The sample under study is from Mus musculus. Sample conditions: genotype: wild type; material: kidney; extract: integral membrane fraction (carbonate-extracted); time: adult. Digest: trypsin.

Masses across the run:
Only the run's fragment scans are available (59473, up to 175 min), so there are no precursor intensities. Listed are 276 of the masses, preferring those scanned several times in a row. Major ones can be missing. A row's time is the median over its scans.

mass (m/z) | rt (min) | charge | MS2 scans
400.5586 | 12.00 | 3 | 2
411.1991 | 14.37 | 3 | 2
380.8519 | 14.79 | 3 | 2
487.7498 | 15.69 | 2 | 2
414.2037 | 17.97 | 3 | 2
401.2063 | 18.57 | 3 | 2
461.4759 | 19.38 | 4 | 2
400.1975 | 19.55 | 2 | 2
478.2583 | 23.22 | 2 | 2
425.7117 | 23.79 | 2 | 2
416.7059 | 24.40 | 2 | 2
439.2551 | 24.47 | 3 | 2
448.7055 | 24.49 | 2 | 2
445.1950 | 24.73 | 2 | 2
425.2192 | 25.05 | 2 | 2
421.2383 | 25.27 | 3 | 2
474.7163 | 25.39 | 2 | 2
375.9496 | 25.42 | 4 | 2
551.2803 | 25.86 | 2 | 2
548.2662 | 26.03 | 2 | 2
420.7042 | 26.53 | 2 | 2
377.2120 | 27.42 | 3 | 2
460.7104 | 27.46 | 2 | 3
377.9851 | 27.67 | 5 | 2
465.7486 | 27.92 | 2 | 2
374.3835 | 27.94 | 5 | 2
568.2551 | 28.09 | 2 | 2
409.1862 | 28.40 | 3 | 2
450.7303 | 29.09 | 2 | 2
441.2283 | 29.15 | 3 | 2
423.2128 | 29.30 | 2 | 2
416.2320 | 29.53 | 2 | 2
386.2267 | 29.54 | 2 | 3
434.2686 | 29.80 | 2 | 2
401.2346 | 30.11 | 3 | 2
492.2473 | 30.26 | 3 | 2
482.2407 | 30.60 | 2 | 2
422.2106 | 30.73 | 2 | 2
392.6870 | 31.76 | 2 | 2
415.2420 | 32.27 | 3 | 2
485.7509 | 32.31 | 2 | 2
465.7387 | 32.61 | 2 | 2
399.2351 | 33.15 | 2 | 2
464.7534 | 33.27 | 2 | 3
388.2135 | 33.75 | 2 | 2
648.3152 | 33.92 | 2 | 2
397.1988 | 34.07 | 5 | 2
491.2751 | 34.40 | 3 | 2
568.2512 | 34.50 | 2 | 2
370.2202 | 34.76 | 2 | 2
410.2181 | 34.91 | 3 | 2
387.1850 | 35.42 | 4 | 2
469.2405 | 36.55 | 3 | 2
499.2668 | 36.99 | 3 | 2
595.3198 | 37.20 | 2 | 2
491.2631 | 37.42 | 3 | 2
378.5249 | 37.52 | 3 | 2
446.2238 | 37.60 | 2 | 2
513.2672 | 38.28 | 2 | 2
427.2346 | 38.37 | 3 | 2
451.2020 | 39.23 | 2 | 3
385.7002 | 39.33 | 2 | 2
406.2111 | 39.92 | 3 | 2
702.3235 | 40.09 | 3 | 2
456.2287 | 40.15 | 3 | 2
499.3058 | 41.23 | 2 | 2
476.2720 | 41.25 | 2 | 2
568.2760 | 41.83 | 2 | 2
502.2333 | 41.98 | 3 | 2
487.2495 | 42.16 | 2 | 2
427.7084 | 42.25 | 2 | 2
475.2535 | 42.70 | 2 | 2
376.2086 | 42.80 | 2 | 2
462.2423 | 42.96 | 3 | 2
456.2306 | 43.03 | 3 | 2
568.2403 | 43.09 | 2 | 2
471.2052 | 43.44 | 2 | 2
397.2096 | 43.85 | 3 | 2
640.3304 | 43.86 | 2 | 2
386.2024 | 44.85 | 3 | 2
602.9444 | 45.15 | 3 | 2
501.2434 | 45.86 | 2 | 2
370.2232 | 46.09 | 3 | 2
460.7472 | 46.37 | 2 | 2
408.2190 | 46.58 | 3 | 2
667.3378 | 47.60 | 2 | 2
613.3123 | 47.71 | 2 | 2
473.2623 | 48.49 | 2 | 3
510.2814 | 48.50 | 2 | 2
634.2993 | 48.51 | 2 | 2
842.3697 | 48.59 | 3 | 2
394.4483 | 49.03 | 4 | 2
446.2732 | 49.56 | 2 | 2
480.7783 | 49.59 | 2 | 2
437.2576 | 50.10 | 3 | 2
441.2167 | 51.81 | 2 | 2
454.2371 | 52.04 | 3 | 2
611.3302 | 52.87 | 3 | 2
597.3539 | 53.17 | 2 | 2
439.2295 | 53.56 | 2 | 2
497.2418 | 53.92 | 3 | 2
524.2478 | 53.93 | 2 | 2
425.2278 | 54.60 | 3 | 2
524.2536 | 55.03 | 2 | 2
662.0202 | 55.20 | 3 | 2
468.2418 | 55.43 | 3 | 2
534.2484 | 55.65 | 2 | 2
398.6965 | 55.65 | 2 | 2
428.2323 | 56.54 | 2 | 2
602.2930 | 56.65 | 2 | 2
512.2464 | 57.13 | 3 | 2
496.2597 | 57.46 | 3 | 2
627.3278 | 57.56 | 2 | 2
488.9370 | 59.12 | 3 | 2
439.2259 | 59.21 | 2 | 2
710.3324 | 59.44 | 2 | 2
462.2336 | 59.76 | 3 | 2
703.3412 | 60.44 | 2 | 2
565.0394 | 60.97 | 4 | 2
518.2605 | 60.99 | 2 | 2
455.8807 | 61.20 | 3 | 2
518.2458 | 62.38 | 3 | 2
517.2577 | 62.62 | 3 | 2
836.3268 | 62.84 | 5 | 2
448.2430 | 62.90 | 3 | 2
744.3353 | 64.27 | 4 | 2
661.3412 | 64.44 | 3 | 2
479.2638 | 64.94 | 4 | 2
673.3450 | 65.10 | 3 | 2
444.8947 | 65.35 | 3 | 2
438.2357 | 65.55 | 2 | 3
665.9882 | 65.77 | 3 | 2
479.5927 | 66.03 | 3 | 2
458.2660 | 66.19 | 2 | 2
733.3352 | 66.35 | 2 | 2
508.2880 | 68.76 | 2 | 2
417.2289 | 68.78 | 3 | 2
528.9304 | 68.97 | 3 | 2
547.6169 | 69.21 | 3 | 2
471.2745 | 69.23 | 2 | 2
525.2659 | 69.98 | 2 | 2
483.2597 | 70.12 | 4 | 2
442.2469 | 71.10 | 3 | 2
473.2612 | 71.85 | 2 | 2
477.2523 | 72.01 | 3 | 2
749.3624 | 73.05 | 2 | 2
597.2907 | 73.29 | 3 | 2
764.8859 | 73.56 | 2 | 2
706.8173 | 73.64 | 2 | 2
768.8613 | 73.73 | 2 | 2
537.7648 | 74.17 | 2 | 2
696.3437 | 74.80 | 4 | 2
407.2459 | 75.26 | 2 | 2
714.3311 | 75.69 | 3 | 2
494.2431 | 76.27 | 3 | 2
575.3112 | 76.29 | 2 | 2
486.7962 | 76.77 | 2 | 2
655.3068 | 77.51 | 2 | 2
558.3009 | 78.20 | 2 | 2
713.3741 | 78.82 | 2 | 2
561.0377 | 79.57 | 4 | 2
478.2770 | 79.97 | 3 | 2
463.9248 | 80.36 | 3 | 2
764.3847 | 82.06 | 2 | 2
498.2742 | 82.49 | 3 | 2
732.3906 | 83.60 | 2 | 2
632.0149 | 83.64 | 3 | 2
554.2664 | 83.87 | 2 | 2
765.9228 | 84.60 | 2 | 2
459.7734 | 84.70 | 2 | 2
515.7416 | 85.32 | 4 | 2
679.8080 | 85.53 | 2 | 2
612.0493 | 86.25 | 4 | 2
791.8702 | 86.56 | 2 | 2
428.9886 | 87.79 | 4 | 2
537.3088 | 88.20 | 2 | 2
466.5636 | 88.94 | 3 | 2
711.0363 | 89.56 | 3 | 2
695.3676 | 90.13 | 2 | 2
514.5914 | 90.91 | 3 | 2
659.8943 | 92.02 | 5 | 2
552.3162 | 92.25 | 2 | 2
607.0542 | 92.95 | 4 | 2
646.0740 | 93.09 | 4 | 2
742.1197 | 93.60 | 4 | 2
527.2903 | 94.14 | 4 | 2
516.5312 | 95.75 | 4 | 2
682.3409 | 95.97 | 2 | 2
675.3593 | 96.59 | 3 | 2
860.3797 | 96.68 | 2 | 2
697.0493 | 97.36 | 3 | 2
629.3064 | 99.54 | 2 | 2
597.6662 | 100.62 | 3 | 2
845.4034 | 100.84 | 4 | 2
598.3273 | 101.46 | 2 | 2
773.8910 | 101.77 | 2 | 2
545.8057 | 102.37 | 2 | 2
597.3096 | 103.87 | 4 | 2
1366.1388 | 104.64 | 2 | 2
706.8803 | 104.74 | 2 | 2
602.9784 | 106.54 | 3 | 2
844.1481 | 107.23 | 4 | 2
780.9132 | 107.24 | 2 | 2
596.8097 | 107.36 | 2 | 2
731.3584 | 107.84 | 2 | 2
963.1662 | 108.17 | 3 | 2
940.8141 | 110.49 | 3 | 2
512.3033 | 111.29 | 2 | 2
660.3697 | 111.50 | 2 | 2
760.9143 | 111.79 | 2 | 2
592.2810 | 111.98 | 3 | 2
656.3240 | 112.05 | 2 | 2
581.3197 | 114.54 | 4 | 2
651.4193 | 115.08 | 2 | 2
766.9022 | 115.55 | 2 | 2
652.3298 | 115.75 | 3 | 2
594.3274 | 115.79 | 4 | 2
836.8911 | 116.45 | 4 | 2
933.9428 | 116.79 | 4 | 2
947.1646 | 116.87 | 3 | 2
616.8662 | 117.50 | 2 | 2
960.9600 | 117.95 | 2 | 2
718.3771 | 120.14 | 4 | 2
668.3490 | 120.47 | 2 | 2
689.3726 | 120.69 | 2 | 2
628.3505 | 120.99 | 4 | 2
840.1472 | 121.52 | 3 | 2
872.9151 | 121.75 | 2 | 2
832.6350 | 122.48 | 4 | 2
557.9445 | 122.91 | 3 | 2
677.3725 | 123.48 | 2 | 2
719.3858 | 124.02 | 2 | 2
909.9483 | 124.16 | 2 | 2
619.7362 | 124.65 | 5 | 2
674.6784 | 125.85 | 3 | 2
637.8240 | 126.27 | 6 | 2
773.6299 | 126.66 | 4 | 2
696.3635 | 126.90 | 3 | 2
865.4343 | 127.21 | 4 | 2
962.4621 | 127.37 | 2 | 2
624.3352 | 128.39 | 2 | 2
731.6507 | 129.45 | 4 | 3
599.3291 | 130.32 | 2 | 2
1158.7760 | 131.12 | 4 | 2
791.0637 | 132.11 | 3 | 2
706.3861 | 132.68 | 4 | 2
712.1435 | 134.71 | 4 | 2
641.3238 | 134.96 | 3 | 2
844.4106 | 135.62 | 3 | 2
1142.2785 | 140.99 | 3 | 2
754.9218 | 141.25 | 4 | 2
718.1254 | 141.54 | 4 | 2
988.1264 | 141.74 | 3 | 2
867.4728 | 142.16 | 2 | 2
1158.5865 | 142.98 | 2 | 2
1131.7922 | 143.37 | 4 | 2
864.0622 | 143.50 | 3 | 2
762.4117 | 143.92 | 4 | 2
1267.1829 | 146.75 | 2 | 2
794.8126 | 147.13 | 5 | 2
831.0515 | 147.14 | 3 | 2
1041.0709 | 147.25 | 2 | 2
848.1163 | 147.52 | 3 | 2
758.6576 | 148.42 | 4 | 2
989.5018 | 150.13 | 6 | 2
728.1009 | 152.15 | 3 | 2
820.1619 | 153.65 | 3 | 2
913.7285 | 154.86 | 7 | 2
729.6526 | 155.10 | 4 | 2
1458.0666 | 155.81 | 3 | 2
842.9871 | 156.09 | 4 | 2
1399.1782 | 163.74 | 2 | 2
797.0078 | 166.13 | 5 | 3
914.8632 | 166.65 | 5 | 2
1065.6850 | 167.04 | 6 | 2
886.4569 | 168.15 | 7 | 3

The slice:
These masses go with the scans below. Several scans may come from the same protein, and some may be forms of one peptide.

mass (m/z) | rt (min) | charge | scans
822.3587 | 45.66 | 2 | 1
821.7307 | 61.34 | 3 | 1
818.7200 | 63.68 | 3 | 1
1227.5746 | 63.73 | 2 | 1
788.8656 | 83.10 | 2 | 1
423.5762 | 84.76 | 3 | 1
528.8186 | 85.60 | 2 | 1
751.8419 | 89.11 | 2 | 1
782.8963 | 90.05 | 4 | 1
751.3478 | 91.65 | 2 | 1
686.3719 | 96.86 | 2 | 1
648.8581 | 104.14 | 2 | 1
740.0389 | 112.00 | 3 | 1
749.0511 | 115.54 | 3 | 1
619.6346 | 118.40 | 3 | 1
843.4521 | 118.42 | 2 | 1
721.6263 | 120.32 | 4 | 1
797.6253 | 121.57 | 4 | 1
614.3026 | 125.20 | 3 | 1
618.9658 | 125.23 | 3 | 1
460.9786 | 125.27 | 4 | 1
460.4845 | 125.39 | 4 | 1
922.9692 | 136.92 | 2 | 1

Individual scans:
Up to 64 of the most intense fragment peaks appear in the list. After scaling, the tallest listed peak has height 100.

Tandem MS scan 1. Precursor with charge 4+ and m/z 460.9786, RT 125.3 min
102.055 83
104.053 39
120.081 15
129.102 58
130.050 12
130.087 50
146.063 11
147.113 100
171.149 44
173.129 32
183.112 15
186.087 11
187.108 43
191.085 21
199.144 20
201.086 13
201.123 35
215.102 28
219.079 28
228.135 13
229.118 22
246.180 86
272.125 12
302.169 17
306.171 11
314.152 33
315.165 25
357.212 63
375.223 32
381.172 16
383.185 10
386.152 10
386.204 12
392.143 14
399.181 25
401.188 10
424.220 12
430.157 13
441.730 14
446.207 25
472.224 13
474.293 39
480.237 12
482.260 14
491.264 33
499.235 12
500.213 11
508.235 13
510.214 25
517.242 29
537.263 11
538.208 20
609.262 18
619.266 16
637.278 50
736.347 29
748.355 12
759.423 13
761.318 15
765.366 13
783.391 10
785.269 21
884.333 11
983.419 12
Peak labels:
147.113,y1
246.180,y2
375.223,y3
474.293,y4
783.391,y7
441.730,y8^2+
491.264,y9^2+
219.079,b2
446.207,b4
517.242,b5
761.318,b7
129.102,y1-H2O
130.087,y1-NH3
357.212,y3-H2O
765.366,y7-H2O
383.185,y7-H2O^2+
482.260,y9-H2O^2+
314.152,b3-H2O
499.235,b5-H2O
500.213,b5-NH3
191.085,a2
171.149,int(VV-CO)
173.129,int(SI-CO)
183.112,int(SI-H2O)
186.087,int(NA)
187.108,int(DV-CO)
199.144,int(VV)
201.086,int(AE)
201.123,int(SI)
215.102,int(DV)
228.135,int(IN)
229.118,int(VE)
315.165,int(SIN)
386.204,int(SINA)
430.157,int(NAED)
102.055,Imm-E
104.053,Imm-M
Possible peptides:
- MSINAEDVVVGDLVEVK + an aluminium ion in place of three protons (+23.958 Da) (site open), probability 90%
From: Sodium/potassium-transporting ATPase subunit alpha-1 (Atp1a1, Q8VDN2)

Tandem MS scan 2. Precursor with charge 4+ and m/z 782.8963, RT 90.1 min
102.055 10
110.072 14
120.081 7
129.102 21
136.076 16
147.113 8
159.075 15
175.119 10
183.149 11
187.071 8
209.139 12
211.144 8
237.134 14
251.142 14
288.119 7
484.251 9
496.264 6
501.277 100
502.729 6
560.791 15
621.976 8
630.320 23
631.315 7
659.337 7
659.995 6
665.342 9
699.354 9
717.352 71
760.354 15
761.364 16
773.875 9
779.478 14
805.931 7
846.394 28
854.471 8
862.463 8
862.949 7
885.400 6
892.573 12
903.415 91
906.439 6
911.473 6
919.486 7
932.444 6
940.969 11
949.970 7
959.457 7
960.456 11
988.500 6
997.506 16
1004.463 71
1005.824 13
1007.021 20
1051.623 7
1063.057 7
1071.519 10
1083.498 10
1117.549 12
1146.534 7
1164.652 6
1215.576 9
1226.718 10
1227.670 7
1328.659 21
Peak labels:
175.119,y1
501.277,y4
251.142,y4^2+
630.320,y5
717.352,y6
846.394,y7
903.415,y8
1004.463,y9
1117.549,y10
1005.824,y28^3+
211.144,b2
779.478,b7
862.463,b16^2+
919.486,b17^2+
1063.057,b20^2+
484.251,y4-NH3
885.400,y8-H2O
997.506,b19-H2O^2+
183.149,a2
159.075,int(SA)
187.071,int(AD)
288.119,int(TGE)
102.055,Imm-E
Possible peptides:
- IPADLRIISANGC[Carbamidomethyl]KVDNSSLTGESEPQTR, probability 99%
From: Sodium/potassium-transporting ATPase subunit alpha-1 (Atp1a1, Q8VDN2)

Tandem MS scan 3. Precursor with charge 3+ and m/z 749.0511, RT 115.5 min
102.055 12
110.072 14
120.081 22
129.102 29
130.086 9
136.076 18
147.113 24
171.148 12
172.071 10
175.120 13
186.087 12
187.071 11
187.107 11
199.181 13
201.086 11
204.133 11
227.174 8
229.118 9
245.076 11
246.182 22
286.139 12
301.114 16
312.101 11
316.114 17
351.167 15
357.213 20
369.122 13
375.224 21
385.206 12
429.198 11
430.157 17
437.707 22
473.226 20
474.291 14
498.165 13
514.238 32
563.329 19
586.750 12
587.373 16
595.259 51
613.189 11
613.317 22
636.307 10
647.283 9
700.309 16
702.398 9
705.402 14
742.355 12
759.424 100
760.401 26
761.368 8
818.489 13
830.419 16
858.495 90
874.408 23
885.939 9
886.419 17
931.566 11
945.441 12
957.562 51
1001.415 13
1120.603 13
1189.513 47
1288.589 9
Compared with scan 1, this peptide measures about 404.25 Da heavier. Recurring here: that scan's y1, y2, y3 and y4.
Peak labels:
147.113,y1
246.182,y2
375.224,y3
474.291,y4
587.373,y5
702.398,y6
759.424,y7
858.495,y8
957.562,y9
172.071,b2
301.114,b3
647.283,b6
874.408,b8
437.707,b8^2+
945.441,b9
473.226,b9^2+
1189.513,b11
595.259,b11^2+
1288.589,b12
886.419,b17^2+
129.102,y1-H2O
130.086,y1-NH3
357.213,y3-H2O
742.355,b7-H2O
429.198,b8-NH3^2+
586.750,b11-NH3^2+
186.087,int(NA)
187.071,int(GE)
201.086,int(AE)
229.118,int(DL)
245.076,int(ED)
286.139,int(GDL)
316.114,int(AED)
385.206,int(VGDL)
430.157,int(NAED)
102.055,Imm-E
Possible peptides:
- NGEKMSINAEDVVVGDLVEVK, probability 99%
From: Sodium/potassium-transporting ATPase subunit alpha-1 (Atp1a1, Q8VDN2)

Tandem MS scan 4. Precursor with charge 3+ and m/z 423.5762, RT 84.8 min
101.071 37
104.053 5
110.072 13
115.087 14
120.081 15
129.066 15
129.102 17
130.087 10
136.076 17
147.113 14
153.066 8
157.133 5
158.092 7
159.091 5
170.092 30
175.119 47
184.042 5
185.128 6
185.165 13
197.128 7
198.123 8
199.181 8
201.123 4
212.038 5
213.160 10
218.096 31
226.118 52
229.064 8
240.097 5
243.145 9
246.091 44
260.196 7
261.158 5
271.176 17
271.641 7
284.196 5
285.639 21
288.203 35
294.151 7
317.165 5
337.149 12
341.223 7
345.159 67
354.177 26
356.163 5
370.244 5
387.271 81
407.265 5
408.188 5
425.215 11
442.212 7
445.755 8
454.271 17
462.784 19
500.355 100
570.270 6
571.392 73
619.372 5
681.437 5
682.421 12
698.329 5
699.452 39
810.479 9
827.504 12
Peak labels:
175.119,y1
288.203,y2
387.271,y3
500.355,y4
571.392,y5
699.452,y6
827.504,y7
462.784,y8^2+
246.091,b2
345.159,b3
442.212,b4
570.270,b5
698.329,b6
158.092,y1-NH3
271.176,y2-NH3
370.244,y3-NH3
682.421,y6-NH3
810.479,y7-NH3
454.271,y8-NH3^2+
229.064,b2-NH3
218.096,a2
317.165,a3
157.133,int(AL-CO)
185.128,int(AL)
185.165,int(LV-CO)
197.128,int(VP)
198.123,int(PQ-CO)
213.160,int(LV)
226.118,int(PQ)
284.196,int(ALV)
354.177,int(PQQ)
425.215,int(PQQA)
101.071,Imm-Q
104.053,Imm-M
Possible peptides:
- NMVPQQALVIR, probability 99%
From: Sodium/potassium-transporting ATPase subunit alpha-1 (Atp1a1, Q8VDN2) (or a close relative)

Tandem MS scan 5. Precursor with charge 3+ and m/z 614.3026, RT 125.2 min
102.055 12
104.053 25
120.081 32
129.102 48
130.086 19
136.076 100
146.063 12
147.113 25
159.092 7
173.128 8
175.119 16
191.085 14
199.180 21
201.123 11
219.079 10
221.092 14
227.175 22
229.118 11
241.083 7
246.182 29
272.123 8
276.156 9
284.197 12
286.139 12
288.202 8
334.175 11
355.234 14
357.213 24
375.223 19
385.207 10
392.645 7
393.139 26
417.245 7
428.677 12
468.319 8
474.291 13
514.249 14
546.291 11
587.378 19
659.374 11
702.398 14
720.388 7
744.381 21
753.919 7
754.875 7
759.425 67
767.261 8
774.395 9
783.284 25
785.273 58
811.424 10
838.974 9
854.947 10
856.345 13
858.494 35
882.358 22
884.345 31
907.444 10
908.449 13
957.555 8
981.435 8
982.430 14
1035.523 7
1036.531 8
Same neutral mass as scan 1, at another charge and at about the same time. A modification may sit on another residue here, which would move the fragments between the two sites. Recurring here: that scan's b2, y1, y2, y3 and y4.
Peak labels:
147.113,y1
246.182,y2
375.223,y3
474.291,y4
587.378,y5
702.398,y6
759.425,y7
858.494,y8
957.555,y9
219.079,b2
785.273,b7
884.345,b8
129.102,y1-H2O
130.086,y1-NH3
357.213,y3-H2O
767.261,b7-H2O
191.085,a2
856.345,a8
272.123,int(VGD)
286.139,int(GDL)
355.234,int(VVVG)
385.207,int(VGDL)
102.055,Imm-E
104.053,Imm-M
Possible peptides:
- MSINAEDVVVGDLVEVK with an aluminium ion in place of three protons (+23.958 Da); the site is not settled, probability 90%
From: Sodium/potassium-transporting ATPase subunit alpha-1 (Atp1a1, Q8VDN2)

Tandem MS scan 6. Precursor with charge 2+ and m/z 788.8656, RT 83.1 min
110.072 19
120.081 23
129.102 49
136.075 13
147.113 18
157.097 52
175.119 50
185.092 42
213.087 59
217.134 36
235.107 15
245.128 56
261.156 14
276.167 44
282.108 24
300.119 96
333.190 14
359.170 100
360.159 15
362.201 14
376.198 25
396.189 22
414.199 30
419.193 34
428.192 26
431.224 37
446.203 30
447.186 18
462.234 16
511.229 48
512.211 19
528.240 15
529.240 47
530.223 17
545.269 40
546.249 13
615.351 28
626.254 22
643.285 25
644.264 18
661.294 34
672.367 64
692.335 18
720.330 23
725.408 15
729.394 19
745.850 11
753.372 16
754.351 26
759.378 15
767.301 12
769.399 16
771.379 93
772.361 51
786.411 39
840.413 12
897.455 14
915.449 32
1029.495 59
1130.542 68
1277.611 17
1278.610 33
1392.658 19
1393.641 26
Peak labels:
175.119,y1
276.167,y2
462.234,y3
672.367,y5
786.411,y6
915.449,y7
1029.495,y8
1130.542,y9
1277.611,y10
185.092,b2
300.119,b3
447.186,b4
282.108,b3-H2O
530.223,b5-H2O
644.264,b6-H2O
157.097,a2
419.193,a4
120.081,Imm-F
Possible peptides:
- SPDFTNENPLE[Carbamidomethyl]TR, probability 75%
From: Sodium/potassium-transporting ATPase subunit alpha-1 (Atp1a1, Q8VDN2), if the peptide is right

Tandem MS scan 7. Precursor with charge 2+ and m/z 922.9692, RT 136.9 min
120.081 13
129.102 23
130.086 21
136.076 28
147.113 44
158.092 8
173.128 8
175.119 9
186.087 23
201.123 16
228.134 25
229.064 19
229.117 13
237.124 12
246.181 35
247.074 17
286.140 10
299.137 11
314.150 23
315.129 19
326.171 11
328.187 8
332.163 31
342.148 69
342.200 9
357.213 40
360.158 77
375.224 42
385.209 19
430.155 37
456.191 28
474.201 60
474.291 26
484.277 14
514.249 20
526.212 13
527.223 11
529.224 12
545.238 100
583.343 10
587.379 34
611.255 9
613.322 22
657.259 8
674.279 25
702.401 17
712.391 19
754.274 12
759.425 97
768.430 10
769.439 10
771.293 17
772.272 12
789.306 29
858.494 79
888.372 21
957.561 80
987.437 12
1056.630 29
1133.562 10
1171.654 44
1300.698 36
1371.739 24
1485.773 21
Peak labels:
147.113,y1
246.181,y2
375.224,y3
474.291,y4
587.379,y5
702.401,y6
759.425,y7
858.494,y8
957.561,y9
1056.630,y10
1171.654,y11
1300.698,y12
1371.739,y13
1485.773,y14
247.074,b2
360.158,b3
474.201,b4
545.238,b5
674.279,b6
789.306,b7
888.372,b8
987.437,b9
129.102,y1-H2O
130.086,y1-NH3
357.213,y3-H2O
229.064,b2-H2O
342.148,b3-H2O
456.191,b4-H2O
527.223,b5-H2O
657.259,b6-NH3
771.293,b7-H2O
332.163,a3
158.092,int(NA-CO)
173.128,int(SI-CO)
186.087,int(NA)
201.123,int(SI)
228.134,int(IN)
229.117,int(DL)
286.140,int(GDL)
315.129,int(NAE)
328.187,int(DLV)
342.200,int(LVE)
385.209,int(VGDL)
430.155,int(NAED)
Possible peptides:
- [Formyl]-MSINAEDVVVGDLVEVK, probability 45%
From: Sodium/potassium-transporting ATPase subunit alpha-1 (Atp1a1, Q8VDN2), if the peptide is right

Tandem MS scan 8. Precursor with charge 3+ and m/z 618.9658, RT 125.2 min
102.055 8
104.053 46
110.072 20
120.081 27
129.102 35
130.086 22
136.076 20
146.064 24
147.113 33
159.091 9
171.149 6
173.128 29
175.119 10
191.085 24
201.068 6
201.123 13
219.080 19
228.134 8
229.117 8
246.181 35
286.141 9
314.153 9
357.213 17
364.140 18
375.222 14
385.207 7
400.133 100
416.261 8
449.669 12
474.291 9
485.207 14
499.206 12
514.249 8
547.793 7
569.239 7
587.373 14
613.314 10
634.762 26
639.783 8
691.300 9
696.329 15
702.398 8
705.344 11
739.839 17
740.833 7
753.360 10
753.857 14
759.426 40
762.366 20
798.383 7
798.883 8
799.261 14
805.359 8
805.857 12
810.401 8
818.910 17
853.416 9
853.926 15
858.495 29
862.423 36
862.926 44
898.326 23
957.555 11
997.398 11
Against scan 5, this peptide measures about 13.99 Da heavier. The peaks in common include scan 5's y2, y3, y4, y5, y6, y7, y8 and y9. Moved by the same mass: scan 5's b7 to 799.261, b8 to 898.326.
Peak labels:
147.113,y1
246.181,y2
375.222,y3
474.291,y4
587.373,y5
702.398,y6
759.426,y7
858.495,y8
957.555,y9
705.344,y13^2+
762.366,y14^2+
818.910,y15^2+
862.423,y16^2+
219.080,b2
799.261,b7
898.326,b8
997.398,b9
129.102,y1-H2O
130.086,y1-NH3
357.213,y3-H2O
753.360,y14-H2O^2+
753.857,y14-NH3^2+
810.401,y15-NH3^2+
853.416,y16-H2O^2+
201.068,b2-H2O
314.153,b3-H2O
191.085,a2
173.128,int(SI-CO)
201.123,int(SI)
228.134,int(IN)
229.117,int(DL)
286.141,int(GDL)
385.207,int(VGDL)
102.055,Imm-E
104.053,Imm-M
862.926,y16^2+ 13C
Possible peptides:
- MSINAEDVVVGDLVEVK with a calcium ion in place of two protons (+37.947 Da) (unlocalised), probability 90%
From: Sodium/potassium-transporting ATPase subunit alpha-1 (Atp1a1, Q8VDN2)

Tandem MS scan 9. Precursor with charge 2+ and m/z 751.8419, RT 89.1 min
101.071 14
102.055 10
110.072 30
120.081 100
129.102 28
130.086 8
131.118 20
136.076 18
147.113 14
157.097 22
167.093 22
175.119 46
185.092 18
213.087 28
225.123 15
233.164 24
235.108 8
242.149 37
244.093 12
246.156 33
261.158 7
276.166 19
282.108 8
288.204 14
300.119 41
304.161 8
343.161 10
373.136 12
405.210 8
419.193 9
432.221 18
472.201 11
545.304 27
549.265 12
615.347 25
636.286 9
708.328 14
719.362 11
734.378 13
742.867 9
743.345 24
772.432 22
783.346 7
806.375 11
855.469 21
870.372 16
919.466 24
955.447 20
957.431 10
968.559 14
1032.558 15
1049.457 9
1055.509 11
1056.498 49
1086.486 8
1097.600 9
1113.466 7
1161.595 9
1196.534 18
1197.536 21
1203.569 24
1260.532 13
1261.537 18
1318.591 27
Peak labels:
175.119,y1
276.166,y2
405.210,y3
615.347,y5
955.447,y8
1056.498,y9
1203.569,y10
1318.591,y11
708.328,y12^2+
185.092,b2
300.119,b3
282.108,b3-H2O
157.097,a2
102.055,Imm-E
120.081,Imm-F
Possible peptides:
- SPDFTN[Ammonia-loss]ENPLETR, probability 35%
- SPDFTNEN[Ammonia-loss]PLETR, probability 35%
From: Sodium/potassium-transporting ATPase subunit alpha-1 (Atp1a1, Q8VDN2), if the peptide is right

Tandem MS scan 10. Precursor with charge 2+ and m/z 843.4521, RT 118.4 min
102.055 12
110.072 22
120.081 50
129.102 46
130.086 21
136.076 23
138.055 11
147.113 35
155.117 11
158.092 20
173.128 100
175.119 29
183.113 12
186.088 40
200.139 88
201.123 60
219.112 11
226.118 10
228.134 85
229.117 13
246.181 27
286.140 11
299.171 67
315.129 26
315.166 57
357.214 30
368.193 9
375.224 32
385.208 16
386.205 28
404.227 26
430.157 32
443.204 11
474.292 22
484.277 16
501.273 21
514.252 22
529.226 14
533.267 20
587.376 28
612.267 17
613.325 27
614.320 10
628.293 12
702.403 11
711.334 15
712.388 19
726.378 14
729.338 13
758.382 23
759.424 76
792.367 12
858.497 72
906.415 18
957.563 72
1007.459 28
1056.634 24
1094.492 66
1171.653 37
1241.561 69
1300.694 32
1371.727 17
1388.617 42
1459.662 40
Compared with scan 3, this peptide measures about 559.24 Da lighter. Shared peaks include that scan's y2, y3, y4, y5, y6, y7, y8 and y9. Shifted by that mass: that scan's b8 to 315.166 (b3 here), b9 to 386.205 (b4 here), b12 to 729.338 (b7 here).
Peak labels:
147.113,y1
246.181,y2
375.224,y3
474.292,y4
587.376,y5
702.403,y6
759.424,y7
858.497,y8
957.563,y9
1056.634,y10
1171.653,y11
1300.694,y12
1371.727,y13
201.123,b2
315.166,b3
386.205,b4
729.338,b7
129.102,y1-H2O
130.086,y1-NH3
357.214,y3-H2O
183.113,b2-H2O
368.193,b4-H2O
612.267,b6-H2O
711.334,b7-H2O
173.128,a2
158.092,int(NA-CO)
186.088,int(NA)
200.139,int(IN-CO)
228.134,int(IN)
229.117,int(DL)
286.140,int(GDL)
299.171,int(INA)
315.129,int(NAE)
385.208,int(VGDL)
430.157,int(NAED)
102.055,Imm-E
Possible peptides:
- SINAEDVVVGDLVEVK, probability 99%
From: Sodium/potassium-transporting ATPase subunit alpha-1 (Atp1a1, Q8VDN2)

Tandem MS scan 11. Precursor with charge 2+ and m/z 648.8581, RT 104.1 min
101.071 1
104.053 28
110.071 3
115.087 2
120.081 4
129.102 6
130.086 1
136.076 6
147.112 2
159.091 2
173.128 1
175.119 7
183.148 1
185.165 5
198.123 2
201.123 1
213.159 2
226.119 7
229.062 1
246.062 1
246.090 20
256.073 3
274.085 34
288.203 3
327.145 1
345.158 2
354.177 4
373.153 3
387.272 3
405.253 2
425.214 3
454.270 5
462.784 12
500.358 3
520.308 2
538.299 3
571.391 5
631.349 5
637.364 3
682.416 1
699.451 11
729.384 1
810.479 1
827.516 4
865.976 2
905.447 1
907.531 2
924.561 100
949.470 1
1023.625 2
Against scan 4, the neutral mass is about 27.99 Da heavier. Shared peaks include that scan's y1, y2, y3, y4, y5, y6, y7 and y8^2+. Shifted by that mass: scan 4's b2 to 274.085, b3 to 373.153.
Peak labels:
175.119,y1
288.203,y2
387.272,y3
500.358,y4
571.391,y5
699.451,y6
827.516,y7
924.561,y8
462.784,y8^2+
1023.625,y9
274.085,b2
373.153,b3
810.479,y7-NH3
907.531,y8-NH3
454.270,y8-NH3^2+
256.073,b2-H2O
246.090,a2
345.158,a3
185.165,int(LV-CO)
198.123,int(PQ-CO)
213.159,int(LV)
226.119,int(PQ)
354.177,int(PQQ)
425.214,int(PQQA)
538.299,int(PQQAL)
637.364,int(PQQALV)
101.071,Imm-Q
104.053,Imm-M
Possible peptides:
- [Formyl]-NMVPQQALVIR, probability 85%
From: Sodium/potassium-transporting ATPase subunit alpha-1 (Atp1a1, Q8VDN2) (or a close relative)

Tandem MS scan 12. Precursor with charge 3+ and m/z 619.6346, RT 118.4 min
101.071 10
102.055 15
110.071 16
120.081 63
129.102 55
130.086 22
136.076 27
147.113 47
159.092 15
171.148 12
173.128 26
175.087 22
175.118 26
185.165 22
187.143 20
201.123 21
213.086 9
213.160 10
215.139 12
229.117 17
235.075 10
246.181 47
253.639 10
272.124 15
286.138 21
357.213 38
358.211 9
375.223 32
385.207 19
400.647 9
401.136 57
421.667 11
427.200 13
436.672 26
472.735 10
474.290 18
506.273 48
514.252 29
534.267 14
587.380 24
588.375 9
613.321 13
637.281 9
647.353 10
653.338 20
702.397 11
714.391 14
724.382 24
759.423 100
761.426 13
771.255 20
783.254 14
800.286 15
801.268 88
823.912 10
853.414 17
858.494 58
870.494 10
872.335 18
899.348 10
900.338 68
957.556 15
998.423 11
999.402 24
Compared with scan 5, the neutral mass is about 16.00 Da heavier. Shared peaks include that scan's y2, y3, y4, y5, y6, y7, y8 and y9. Moved by the same mass: that scan's b2 to 235.075, b7 to 801.268, b8 to 900.338.
Peak labels:
147.113,y1
246.181,y2
375.223,y3
474.290,y4
587.380,y5
702.397,y6
759.423,y7
858.494,y8
957.556,y9
235.075,b2
801.268,b7
900.338,b8
999.402,b9
129.102,y1-H2O
130.086,y1-NH3
357.213,y3-H2O
783.254,b7-H2O
872.335,a8
173.128,int(SI-CO)
185.165,int(LV-CO)
201.123,int(SI)
213.160,int(LV)
229.117,int(DL)
272.124,int(VGD)
286.138,int(GDL)
385.207,int(VGDL)
102.055,Imm-E
Possible peptides:
- M[Oxidation]SINAEDVVVGDLVEVK + an aluminium ion in place of three protons (+23.958 Da) (site open), probability 90%
From: Sodium/potassium-transporting ATPase subunit alpha-1 (Atp1a1, Q8VDN2)

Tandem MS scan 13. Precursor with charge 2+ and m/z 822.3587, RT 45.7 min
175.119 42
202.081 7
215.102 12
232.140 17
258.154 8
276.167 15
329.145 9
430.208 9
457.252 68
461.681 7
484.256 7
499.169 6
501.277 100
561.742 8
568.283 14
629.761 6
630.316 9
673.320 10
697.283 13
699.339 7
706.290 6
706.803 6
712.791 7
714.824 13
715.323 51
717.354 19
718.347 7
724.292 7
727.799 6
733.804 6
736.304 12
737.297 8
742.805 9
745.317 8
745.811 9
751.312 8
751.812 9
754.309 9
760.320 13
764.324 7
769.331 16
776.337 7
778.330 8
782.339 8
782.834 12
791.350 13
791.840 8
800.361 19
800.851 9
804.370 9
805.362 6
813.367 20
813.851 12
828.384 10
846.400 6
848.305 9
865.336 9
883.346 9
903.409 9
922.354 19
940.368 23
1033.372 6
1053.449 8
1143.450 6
Peak labels: no assignments
Possible peptides: not identified

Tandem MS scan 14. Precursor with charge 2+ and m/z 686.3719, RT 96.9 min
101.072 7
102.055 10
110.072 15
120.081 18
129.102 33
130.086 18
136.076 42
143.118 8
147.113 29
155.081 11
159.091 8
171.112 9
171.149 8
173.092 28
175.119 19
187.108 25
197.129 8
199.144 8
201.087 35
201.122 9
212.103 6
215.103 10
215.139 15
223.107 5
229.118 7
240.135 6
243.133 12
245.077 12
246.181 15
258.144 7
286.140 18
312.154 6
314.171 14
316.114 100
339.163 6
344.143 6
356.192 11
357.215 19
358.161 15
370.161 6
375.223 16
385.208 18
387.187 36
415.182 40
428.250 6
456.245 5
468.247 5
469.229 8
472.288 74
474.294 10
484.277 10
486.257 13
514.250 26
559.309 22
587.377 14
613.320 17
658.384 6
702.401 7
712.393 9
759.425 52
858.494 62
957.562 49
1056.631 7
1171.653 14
Relative to scan 10, the neutral mass is about 314.16 Da lighter. Recurring here: scan 10's y4, y5, y6, y7, y8, y9, y10 and y11. Shifted by that mass: that scan's b7 to 415.182 (b4 here).
Peak labels:
147.113,y1
246.181,y2
375.223,y3
474.294,y4
587.377,y5
702.401,y6
759.425,y7
858.494,y8
957.562,y9
1056.631,y10
1171.653,y11
201.087,b2
316.114,b3
415.182,b4
514.250,b5
613.320,b6
129.102,y1-H2O
130.086,y1-NH3
357.215,y3-H2O
173.092,a2
387.187,a4
486.257,a5
171.149,int(VV-CO)
187.108,int(DV-CO)
199.144,int(VV)
201.122,int(DL-CO)
215.103,int(DV)
229.118,int(DL)
245.077,int(ED)
286.140,int(GDL)
314.171,int(DVV)
344.143,int(EDV)
385.208,int(VGDL)
102.055,Imm-E
Possible peptides:
- AEDVVVGDLVEVK, probability 99%
From: Sodium/potassium-transporting ATPase subunit alpha-1 (Atp1a1, Q8VDN2)

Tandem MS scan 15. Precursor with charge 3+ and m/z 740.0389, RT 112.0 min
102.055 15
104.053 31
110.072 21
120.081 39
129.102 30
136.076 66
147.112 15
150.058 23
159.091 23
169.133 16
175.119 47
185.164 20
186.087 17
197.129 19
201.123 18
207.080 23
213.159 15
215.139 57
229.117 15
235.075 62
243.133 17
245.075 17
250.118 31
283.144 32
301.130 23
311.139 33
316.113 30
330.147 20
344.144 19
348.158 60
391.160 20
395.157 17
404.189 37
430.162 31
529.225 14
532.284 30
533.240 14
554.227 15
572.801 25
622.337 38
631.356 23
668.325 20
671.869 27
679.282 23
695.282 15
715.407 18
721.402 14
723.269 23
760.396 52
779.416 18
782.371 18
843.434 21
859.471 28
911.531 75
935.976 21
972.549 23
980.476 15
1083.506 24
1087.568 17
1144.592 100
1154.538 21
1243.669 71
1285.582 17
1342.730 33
Peak labels:
175.119,y1
404.189,y4
532.284,y5
631.356,y6
760.396,y7
859.471,y8
972.549,y9
1087.568,y10
1144.592,y11
572.801,y11^2+
1243.669,y12
622.337,y12^2+
1342.730,y13
671.869,y13^2+
721.402,y14^2+
843.434,y16^2+
935.976,y18^2+
235.075,b2
348.158,b3
533.240,b5
330.147,b3-H2O
207.080,a2
185.164,int(LV-CO)
186.087,int(NA)
201.123,int(SI)
213.159,int(LV)
229.117,int(DL)
245.075,int(ED)
316.113,int(AED)
344.144,int(EDV)
102.055,Imm-E
104.053,Imm-M
Possible peptides:
- M[Oxidation]SINAEDVVVGDLVEVKGGDR, probability 99%
From: Sodium/potassium-transporting ATPase subunit alpha-1 (Atp1a1, Q8VDN2)

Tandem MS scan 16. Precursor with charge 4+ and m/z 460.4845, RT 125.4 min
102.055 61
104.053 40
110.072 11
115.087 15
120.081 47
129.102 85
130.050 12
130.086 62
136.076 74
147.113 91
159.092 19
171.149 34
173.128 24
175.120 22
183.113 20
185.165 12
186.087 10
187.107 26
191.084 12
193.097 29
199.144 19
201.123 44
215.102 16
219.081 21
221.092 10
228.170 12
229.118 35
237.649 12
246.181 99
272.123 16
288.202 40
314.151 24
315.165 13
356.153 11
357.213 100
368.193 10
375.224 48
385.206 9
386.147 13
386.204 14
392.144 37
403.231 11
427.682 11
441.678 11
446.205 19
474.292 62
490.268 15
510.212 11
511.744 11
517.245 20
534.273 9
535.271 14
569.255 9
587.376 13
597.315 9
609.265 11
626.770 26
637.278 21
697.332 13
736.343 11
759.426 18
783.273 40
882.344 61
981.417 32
Against scan 1, the neutral mass is about 1.98 Da lighter. Shared peaks include scan 1's b2, b4, b5, y1, y2, y3 and y4.
Peak labels:
147.113,y1
246.181,y2
375.224,y3
474.292,y4
237.649,y4^2+
587.376,y5
759.426,y7
597.315,y11^2+
219.081,b2
446.205,b4
517.245,b5
981.417,b9
129.102,y1-H2O
130.086,y1-NH3
228.170,y2-H2O
357.213,y3-H2O
314.151,b3-H2O
191.084,a2
272.123,int(VGD)
315.165,int(SIN)
385.206,int(VGDL)
386.204,int(SINA)
102.055,Imm-E
104.053,Imm-M
Possible peptides:
- MSINAEDVVVGDLVEVK + a sodium ion in place of a proton (+21.982 Da) (site open), probability 90%
From: Sodium/potassium-transporting ATPase subunit alpha-1 (Atp1a1, Q8VDN2)

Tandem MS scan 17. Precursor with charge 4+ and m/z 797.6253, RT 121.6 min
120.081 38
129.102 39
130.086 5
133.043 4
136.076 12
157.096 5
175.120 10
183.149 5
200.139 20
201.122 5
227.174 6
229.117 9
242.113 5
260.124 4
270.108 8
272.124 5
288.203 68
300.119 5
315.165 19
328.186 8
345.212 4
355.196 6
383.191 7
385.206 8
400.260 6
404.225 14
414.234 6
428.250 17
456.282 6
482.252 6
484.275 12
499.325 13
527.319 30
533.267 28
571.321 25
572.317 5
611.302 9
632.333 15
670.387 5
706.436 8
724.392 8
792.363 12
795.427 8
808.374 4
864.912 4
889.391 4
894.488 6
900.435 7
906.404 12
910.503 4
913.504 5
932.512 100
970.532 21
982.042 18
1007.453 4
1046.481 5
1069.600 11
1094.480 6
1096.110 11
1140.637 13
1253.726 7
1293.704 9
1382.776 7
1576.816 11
Peak labels:
175.120,y1
404.225,y4
533.267,y5
632.333,y6
792.363,y7
906.404,y8
1007.453,y9
1094.480,y10
300.119,b3
808.374,b14^2+
864.912,b15^2+
900.435,b16^2+
889.391,y8-NH3
157.096,a2
272.124,a3
120.081,Imm-F
133.043,Imm-C(cam)
Possible peptides:
- SPDFTNENPLETRNIAFFSTNC[Carbamidomethyl]VEGTAR, probability 90%
From: Sodium/potassium-transporting ATPase subunit alpha-1 (Atp1a1, Q8VDN2)
Further peaks fit a co-eluting peptide: AKDIVPGDIVEIAVGDKVPADIR, charge 3, m/z 797.45; its peaks: b2 200.139, y2 288.203, b3 315.165, b4 428.250, b5 527.319, y5 571.321, y6 670.387, y8 913.504, y9 970.532, y10 1069.600, y11 1140.637, y12 1253.726

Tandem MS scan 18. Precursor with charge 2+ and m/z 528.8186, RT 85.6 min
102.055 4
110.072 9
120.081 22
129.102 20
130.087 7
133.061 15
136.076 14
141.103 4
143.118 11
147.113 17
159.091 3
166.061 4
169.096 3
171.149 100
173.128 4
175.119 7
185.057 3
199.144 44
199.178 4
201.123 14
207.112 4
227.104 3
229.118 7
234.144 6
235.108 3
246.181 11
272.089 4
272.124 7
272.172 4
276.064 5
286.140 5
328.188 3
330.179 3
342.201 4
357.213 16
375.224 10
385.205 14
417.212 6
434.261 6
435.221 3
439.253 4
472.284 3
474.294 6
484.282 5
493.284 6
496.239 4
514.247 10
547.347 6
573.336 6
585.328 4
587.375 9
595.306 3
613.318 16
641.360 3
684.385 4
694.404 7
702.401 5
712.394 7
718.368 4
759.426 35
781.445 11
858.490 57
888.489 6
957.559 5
Compared with scan 14, the neutral mass is about 315.11 Da lighter. The peaks in common include scan 14's y2, y3, y4, y5, y6, y7, y8 and y9. Shifted by that mass: scan 14's b5 to 199.144 (b2 here).
Peak labels:
147.113,y1
246.181,y2
375.224,y3
474.294,y4
587.375,y5
702.401,y6
759.426,y7
858.490,y8
957.559,y9
199.144,b2
129.102,y1-H2O
130.087,y1-NH3
357.213,y3-H2O
684.385,y6-H2O
171.149,a2
201.123,int(DL-CO)
229.118,int(DL)
272.124,int(VGD)
286.140,int(GDL)
328.188,int(DLV)
342.201,int(LVE)
385.205,int(VGDL)
102.055,Imm-E
Possible peptides:
- VVVGDLVEVK, probability 99%
From: Sodium/potassium-transporting ATPase subunit alpha-1 (Atp1a1, Q8VDN2) (or a close relative)

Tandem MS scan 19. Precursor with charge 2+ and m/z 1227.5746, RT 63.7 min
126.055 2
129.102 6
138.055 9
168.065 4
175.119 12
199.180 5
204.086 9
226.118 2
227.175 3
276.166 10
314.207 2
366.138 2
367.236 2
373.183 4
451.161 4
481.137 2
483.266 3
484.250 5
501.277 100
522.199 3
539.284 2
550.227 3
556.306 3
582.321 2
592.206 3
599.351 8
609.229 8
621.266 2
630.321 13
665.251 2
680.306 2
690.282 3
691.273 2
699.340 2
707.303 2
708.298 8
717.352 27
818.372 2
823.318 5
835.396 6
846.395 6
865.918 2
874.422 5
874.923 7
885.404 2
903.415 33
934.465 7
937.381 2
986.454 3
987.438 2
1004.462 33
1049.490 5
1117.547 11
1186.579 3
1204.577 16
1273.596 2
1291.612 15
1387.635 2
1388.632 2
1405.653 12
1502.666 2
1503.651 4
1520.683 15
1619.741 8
Compared with scan 2, this peptide measures about 674.42 Da lighter. The peaks in common include scan 2's y1, y4, y5, y6, y7, y8, y9 and y10.
Peak labels:
175.119,y1
276.166,y2
501.277,y4
630.321,y5
717.352,y6
846.395,y7
903.415,y8
1004.462,y9
1117.547,y10
1204.577,y11
1291.612,y12
1405.653,y13
1520.683,y14
1619.741,y15
874.422,y16^2+
227.175,b2
314.207,b3
556.306,b6
707.303,b7
835.396,b8
934.465,b9
1049.490,b10
483.266,y4-H2O
484.250,y4-NH3
699.340,y6-H2O
885.404,y8-H2O
986.454,y9-H2O
987.438,y9-NH3
1186.579,y11-H2O
1273.596,y12-H2O
1387.635,y13-H2O
1388.632,y13-NH3
1502.666,y14-H2O
1503.651,y14-NH3
865.918,y16-NH3^2+
367.236,b4-H2O
539.284,b6-NH3
690.282,b7-NH3
818.372,b8-NH3
199.180,a2
226.118,int(PQ)
451.161,int(NGC[Trioxidation]K)
874.923,y16^2+ 13C
Possible peptides:
- IISANGC[Trioxidation]KVDNSSLTGESEPQTR, probability 90%
From: Sodium/potassium-transporting ATPase subunit alpha-1 (Atp1a1, Q8VDN2)

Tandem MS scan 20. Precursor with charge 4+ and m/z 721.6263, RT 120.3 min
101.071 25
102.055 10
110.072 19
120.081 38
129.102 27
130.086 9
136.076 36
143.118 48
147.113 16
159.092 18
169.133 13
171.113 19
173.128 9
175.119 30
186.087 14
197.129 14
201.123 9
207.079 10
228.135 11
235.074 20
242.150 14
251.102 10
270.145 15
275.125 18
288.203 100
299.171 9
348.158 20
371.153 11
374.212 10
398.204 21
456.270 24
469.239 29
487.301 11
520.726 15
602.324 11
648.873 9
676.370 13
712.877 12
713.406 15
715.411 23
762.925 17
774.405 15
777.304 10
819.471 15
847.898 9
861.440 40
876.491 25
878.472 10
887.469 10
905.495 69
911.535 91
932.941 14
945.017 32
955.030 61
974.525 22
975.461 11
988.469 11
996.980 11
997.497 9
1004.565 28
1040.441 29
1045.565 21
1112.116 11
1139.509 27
Relative to scan 15, this peptide measures about 665.38 Da heavier. The peaks in common include that scan's b2, b3 and y1. Moved by the same mass, divided by the ion's charge: that scan's y11^2+ to 905.495 (y17^2+ here), y12^2+ to 955.030 (y18^2+ here), y13^2+ to 1004.565 (y19^2+ here).
Peak labels:
175.119,y1
288.203,y2
648.873,y12^2+
762.925,y14^2+
819.471,y15^2+
905.495,y17^2+
955.030,y18^2+
1004.565,y19^2+
235.074,b2
348.158,b3
777.304,b7
398.204,b4-CH4SO
469.239,b5-CH4SO
207.079,a2
299.171,int(INA)
102.055,Imm-E
Possible peptides:
- M[Oxidation]SINAEDVVVGDLVEVKGGDRIPADLR, probability 90%
From: Sodium/potassium-transporting ATPase subunit alpha-1 (Atp1a1, Q8VDN2)

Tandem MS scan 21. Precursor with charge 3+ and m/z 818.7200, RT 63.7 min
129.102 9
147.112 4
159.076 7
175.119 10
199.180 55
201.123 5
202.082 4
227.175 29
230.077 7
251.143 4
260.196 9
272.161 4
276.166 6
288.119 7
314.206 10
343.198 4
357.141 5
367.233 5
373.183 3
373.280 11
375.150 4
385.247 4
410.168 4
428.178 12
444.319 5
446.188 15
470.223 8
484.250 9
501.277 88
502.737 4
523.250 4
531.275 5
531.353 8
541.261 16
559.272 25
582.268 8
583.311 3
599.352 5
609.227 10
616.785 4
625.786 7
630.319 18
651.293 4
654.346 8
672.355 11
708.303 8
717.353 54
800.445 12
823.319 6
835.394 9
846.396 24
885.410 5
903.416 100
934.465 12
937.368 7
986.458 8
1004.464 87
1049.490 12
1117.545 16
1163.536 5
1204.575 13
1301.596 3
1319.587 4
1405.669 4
The same neutral mass as scan 19, in a different charge state and at about the same time. Recurring here: scan 19's y5, y6, y7, y8, y9, y10, y11 and y13.
Peak labels:
175.119,y1
276.166,y2
501.277,y4
251.143,y4^2+
630.319,y5
717.353,y6
846.396,y7
903.416,y8
1004.464,y9
502.737,y9^2+
1117.545,y10
559.272,y10^2+
1204.575,y11
1405.669,y13
227.175,b2
314.206,b3
385.247,b4
835.394,b8
934.465,b9
1049.490,b10
1163.536,b11
582.268,b11^2+
625.786,b12^2+
484.250,y4-NH3
885.410,y8-H2O
986.458,y9-H2O
367.233,b4-H2O
616.785,b12-H2O^2+
1319.587,b13-H2O
199.180,a2
159.076,int(SA)
201.123,int(IS)
202.082,int(NS)
230.077,int(DN)
272.161,int(ISA)
288.119,int(TGE)
343.198,int(KVD)
375.150,int(TGES)
Possible peptides:
- IISANGC[Trioxidation]KVDNSSLTGESEPQTR, probability 80%
From: Sodium/potassium-transporting ATPase subunit alpha-1 (Atp1a1, Q8VDN2), if the peptide is right

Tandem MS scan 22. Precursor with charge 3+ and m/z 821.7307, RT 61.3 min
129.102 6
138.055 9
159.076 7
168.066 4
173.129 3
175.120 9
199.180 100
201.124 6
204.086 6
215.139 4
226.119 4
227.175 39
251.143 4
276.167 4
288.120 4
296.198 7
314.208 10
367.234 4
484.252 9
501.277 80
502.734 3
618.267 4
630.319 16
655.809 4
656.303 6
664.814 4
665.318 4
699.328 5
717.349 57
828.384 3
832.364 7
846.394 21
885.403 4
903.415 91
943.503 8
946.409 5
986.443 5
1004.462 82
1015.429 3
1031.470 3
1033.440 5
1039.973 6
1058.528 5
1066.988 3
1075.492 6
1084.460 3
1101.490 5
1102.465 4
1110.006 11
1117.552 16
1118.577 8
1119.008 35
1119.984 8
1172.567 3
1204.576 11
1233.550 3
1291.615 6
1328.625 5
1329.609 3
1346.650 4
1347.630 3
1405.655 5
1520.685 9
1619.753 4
Against scan 19, the neutral mass is about 9.04 Da heavier. Shared peaks include that scan's y8, y9, y10, y11, y12, y13, y14 and y15. Moved by the same mass: scan 19's b9 to 943.503, b10 to 1058.528.
Peak labels:
175.120,y1
276.167,y2
501.277,y4
251.143,y4^2+
630.319,y5
717.349,y6
846.394,y7
903.415,y8
1004.462,y9
502.734,y9^2+
1117.552,y10
1204.576,y11
1291.615,y12
1405.655,y13
1520.685,y14
1619.753,y15
1039.973,y19^2+
1075.492,y20^2+
1119.008,y21^2+
227.175,b2
314.208,b3
943.503,b9
1058.528,b10
1172.567,b11
1346.650,b13
484.252,y4-NH3
828.384,y7-H2O
885.403,y8-H2O
986.443,y9-H2O
1031.470,y19-NH3^2+
1066.988,y20-NH3^2+
1110.006,y21-H2O^2+
296.198,b3-H2O
367.234,b4-H2O
1328.625,b13-H2O
1329.609,b13-NH3
664.814,b13-H2O^2+
199.180,a2
159.076,int(SA)
173.129,int(IS-CO)
201.124,int(IS)
215.139,int(LT)
226.119,int(PQ)
288.120,int(TGE)
665.318,b13-H2O^2+ 13C
Possible peptides:
- IISANGC[Carbamidomethyl]KVDNSSLTGESEPQTR, probability 99%
From: Sodium/potassium-transporting ATPase subunit alpha-1 (Atp1a1, Q8VDN2)

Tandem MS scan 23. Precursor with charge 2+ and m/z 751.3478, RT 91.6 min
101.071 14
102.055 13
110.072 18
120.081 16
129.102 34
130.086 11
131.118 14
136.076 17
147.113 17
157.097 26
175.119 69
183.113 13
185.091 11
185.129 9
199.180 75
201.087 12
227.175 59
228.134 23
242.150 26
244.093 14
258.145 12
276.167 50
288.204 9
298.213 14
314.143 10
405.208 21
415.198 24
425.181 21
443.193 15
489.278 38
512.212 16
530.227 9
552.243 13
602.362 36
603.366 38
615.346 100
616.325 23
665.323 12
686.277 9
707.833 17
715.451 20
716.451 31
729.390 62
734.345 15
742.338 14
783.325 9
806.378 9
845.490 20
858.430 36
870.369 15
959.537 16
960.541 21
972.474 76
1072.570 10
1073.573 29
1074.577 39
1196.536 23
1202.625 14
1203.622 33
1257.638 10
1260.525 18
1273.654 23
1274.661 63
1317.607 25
Peak labels:
175.119,y1
276.167,y2
405.208,y3
615.346,y5
729.390,y6
858.430,y7
972.474,y8
1317.607,y11
707.833,y12^2+
185.091,b2
530.227,b5
512.212,b5-H2O
157.097,a2
742.338,precursor-H2O^2+
443.193,int(PD[Dehydrated]FT)
686.277,int(PD[Dehydrated]FTNE)
102.055,Imm-E
120.081,Imm-F
Possible peptides:
- SPD[Dehydrated]FTNENPLETR, probability 55%
- SPDFT[Dehydrated]NENPLETR, probability 30%
From: Sodium/potassium-transporting ATPase subunit alpha-1 (Atp1a1, Q8VDN2)

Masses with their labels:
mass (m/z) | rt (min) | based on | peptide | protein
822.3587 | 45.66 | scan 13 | unlabelled | -
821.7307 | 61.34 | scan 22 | IISANGC[Carbamidomethyl]KVDNSSLTGESEPQTR | Atp1a1
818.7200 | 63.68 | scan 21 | IISANGC[Trioxidation]KVDNSSLTGESEPQTR (uncertain) | Atp1a1, if the peptide is right
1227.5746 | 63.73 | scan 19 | IISANGC[Trioxidation]KVDNSSLTGESEPQTR | Atp1a1
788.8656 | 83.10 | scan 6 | SPDFTNENPLE[Carbamidomethyl]TR (uncertain) | Atp1a1, if the peptide is right
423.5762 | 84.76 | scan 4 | NMVPQQALVIR | Atp1a1 (or a close relative)
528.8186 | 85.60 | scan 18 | VVVGDLVEVK | Atp1a1 (or a close relative)
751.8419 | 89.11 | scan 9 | SPDFTN[Ammonia-loss]ENPLETR (only a guess) | Atp1a1, if the peptide is right
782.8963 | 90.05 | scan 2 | IPADLRIISANGC[Carbamidomethyl]KVDNSSLTGESEPQTR | Atp1a1
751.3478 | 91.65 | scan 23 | SPD[Dehydrated]FTNENPLETR (site uncertain) | Atp1a1
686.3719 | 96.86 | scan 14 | AEDVVVGDLVEVK | Atp1a1
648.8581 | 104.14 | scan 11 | [Formyl]-NMVPQQALVIR | Atp1a1 (or a close relative)
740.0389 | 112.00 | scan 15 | M[Oxidation]SINAEDVVVGDLVEVKGGDR | Atp1a1
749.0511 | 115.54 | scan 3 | NGEKMSINAEDVVVGDLVEVK | Atp1a1
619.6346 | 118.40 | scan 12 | M[Oxidation]SINAEDVVVGDLVEVK + an aluminium ion in place of three protons (+23.958 Da) (site open) | Atp1a1
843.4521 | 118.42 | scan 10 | SINAEDVVVGDLVEVK | Atp1a1
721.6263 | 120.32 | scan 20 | M[Oxidation]SINAEDVVVGDLVEVKGGDRIPADLR | Atp1a1
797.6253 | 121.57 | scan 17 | SPDFTNENPLETRNIAFFSTNC[Carbamidomethyl]VEGTAR | Atp1a1
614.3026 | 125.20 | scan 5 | MSINAEDVVVGDLVEVK and an aluminium ion in place of three protons (+23.958 Da), position not fixed by the fragments | Atp1a1
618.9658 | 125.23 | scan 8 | MSINAEDVVVGDLVEVK with a calcium ion in place of two protons (+37.947 Da) (unlocalised) | Atp1a1
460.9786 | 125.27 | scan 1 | MSINAEDVVVGDLVEVK with an aluminium ion in place of three protons (+23.958 Da) (unlocalised) | Atp1a1
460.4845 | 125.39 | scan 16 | MSINAEDVVVGDLVEVK plus a sodium ion in place of a proton (+21.982 Da), site not determined | Atp1a1
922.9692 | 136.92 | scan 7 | [Formyl]-MSINAEDVVVGDLVEVK (only a guess) | Atp1a1, if the peptide is right

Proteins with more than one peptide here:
- Scans 1, 2, 3, 4, 5, 8, 10, 11, 12, 14, 15, 16, 17, 18, 19, 20, 22 and 23: 12 peptides of Sodium/potassium-transporting ATPase subunit alpha-1 (Atp1a1, Q8VDN2). These scans cover residues 163-255 of its 1023 residues. 2 of the peptides could also come from a close relative. Scans 6, 7, 9 and 21 may belong here too.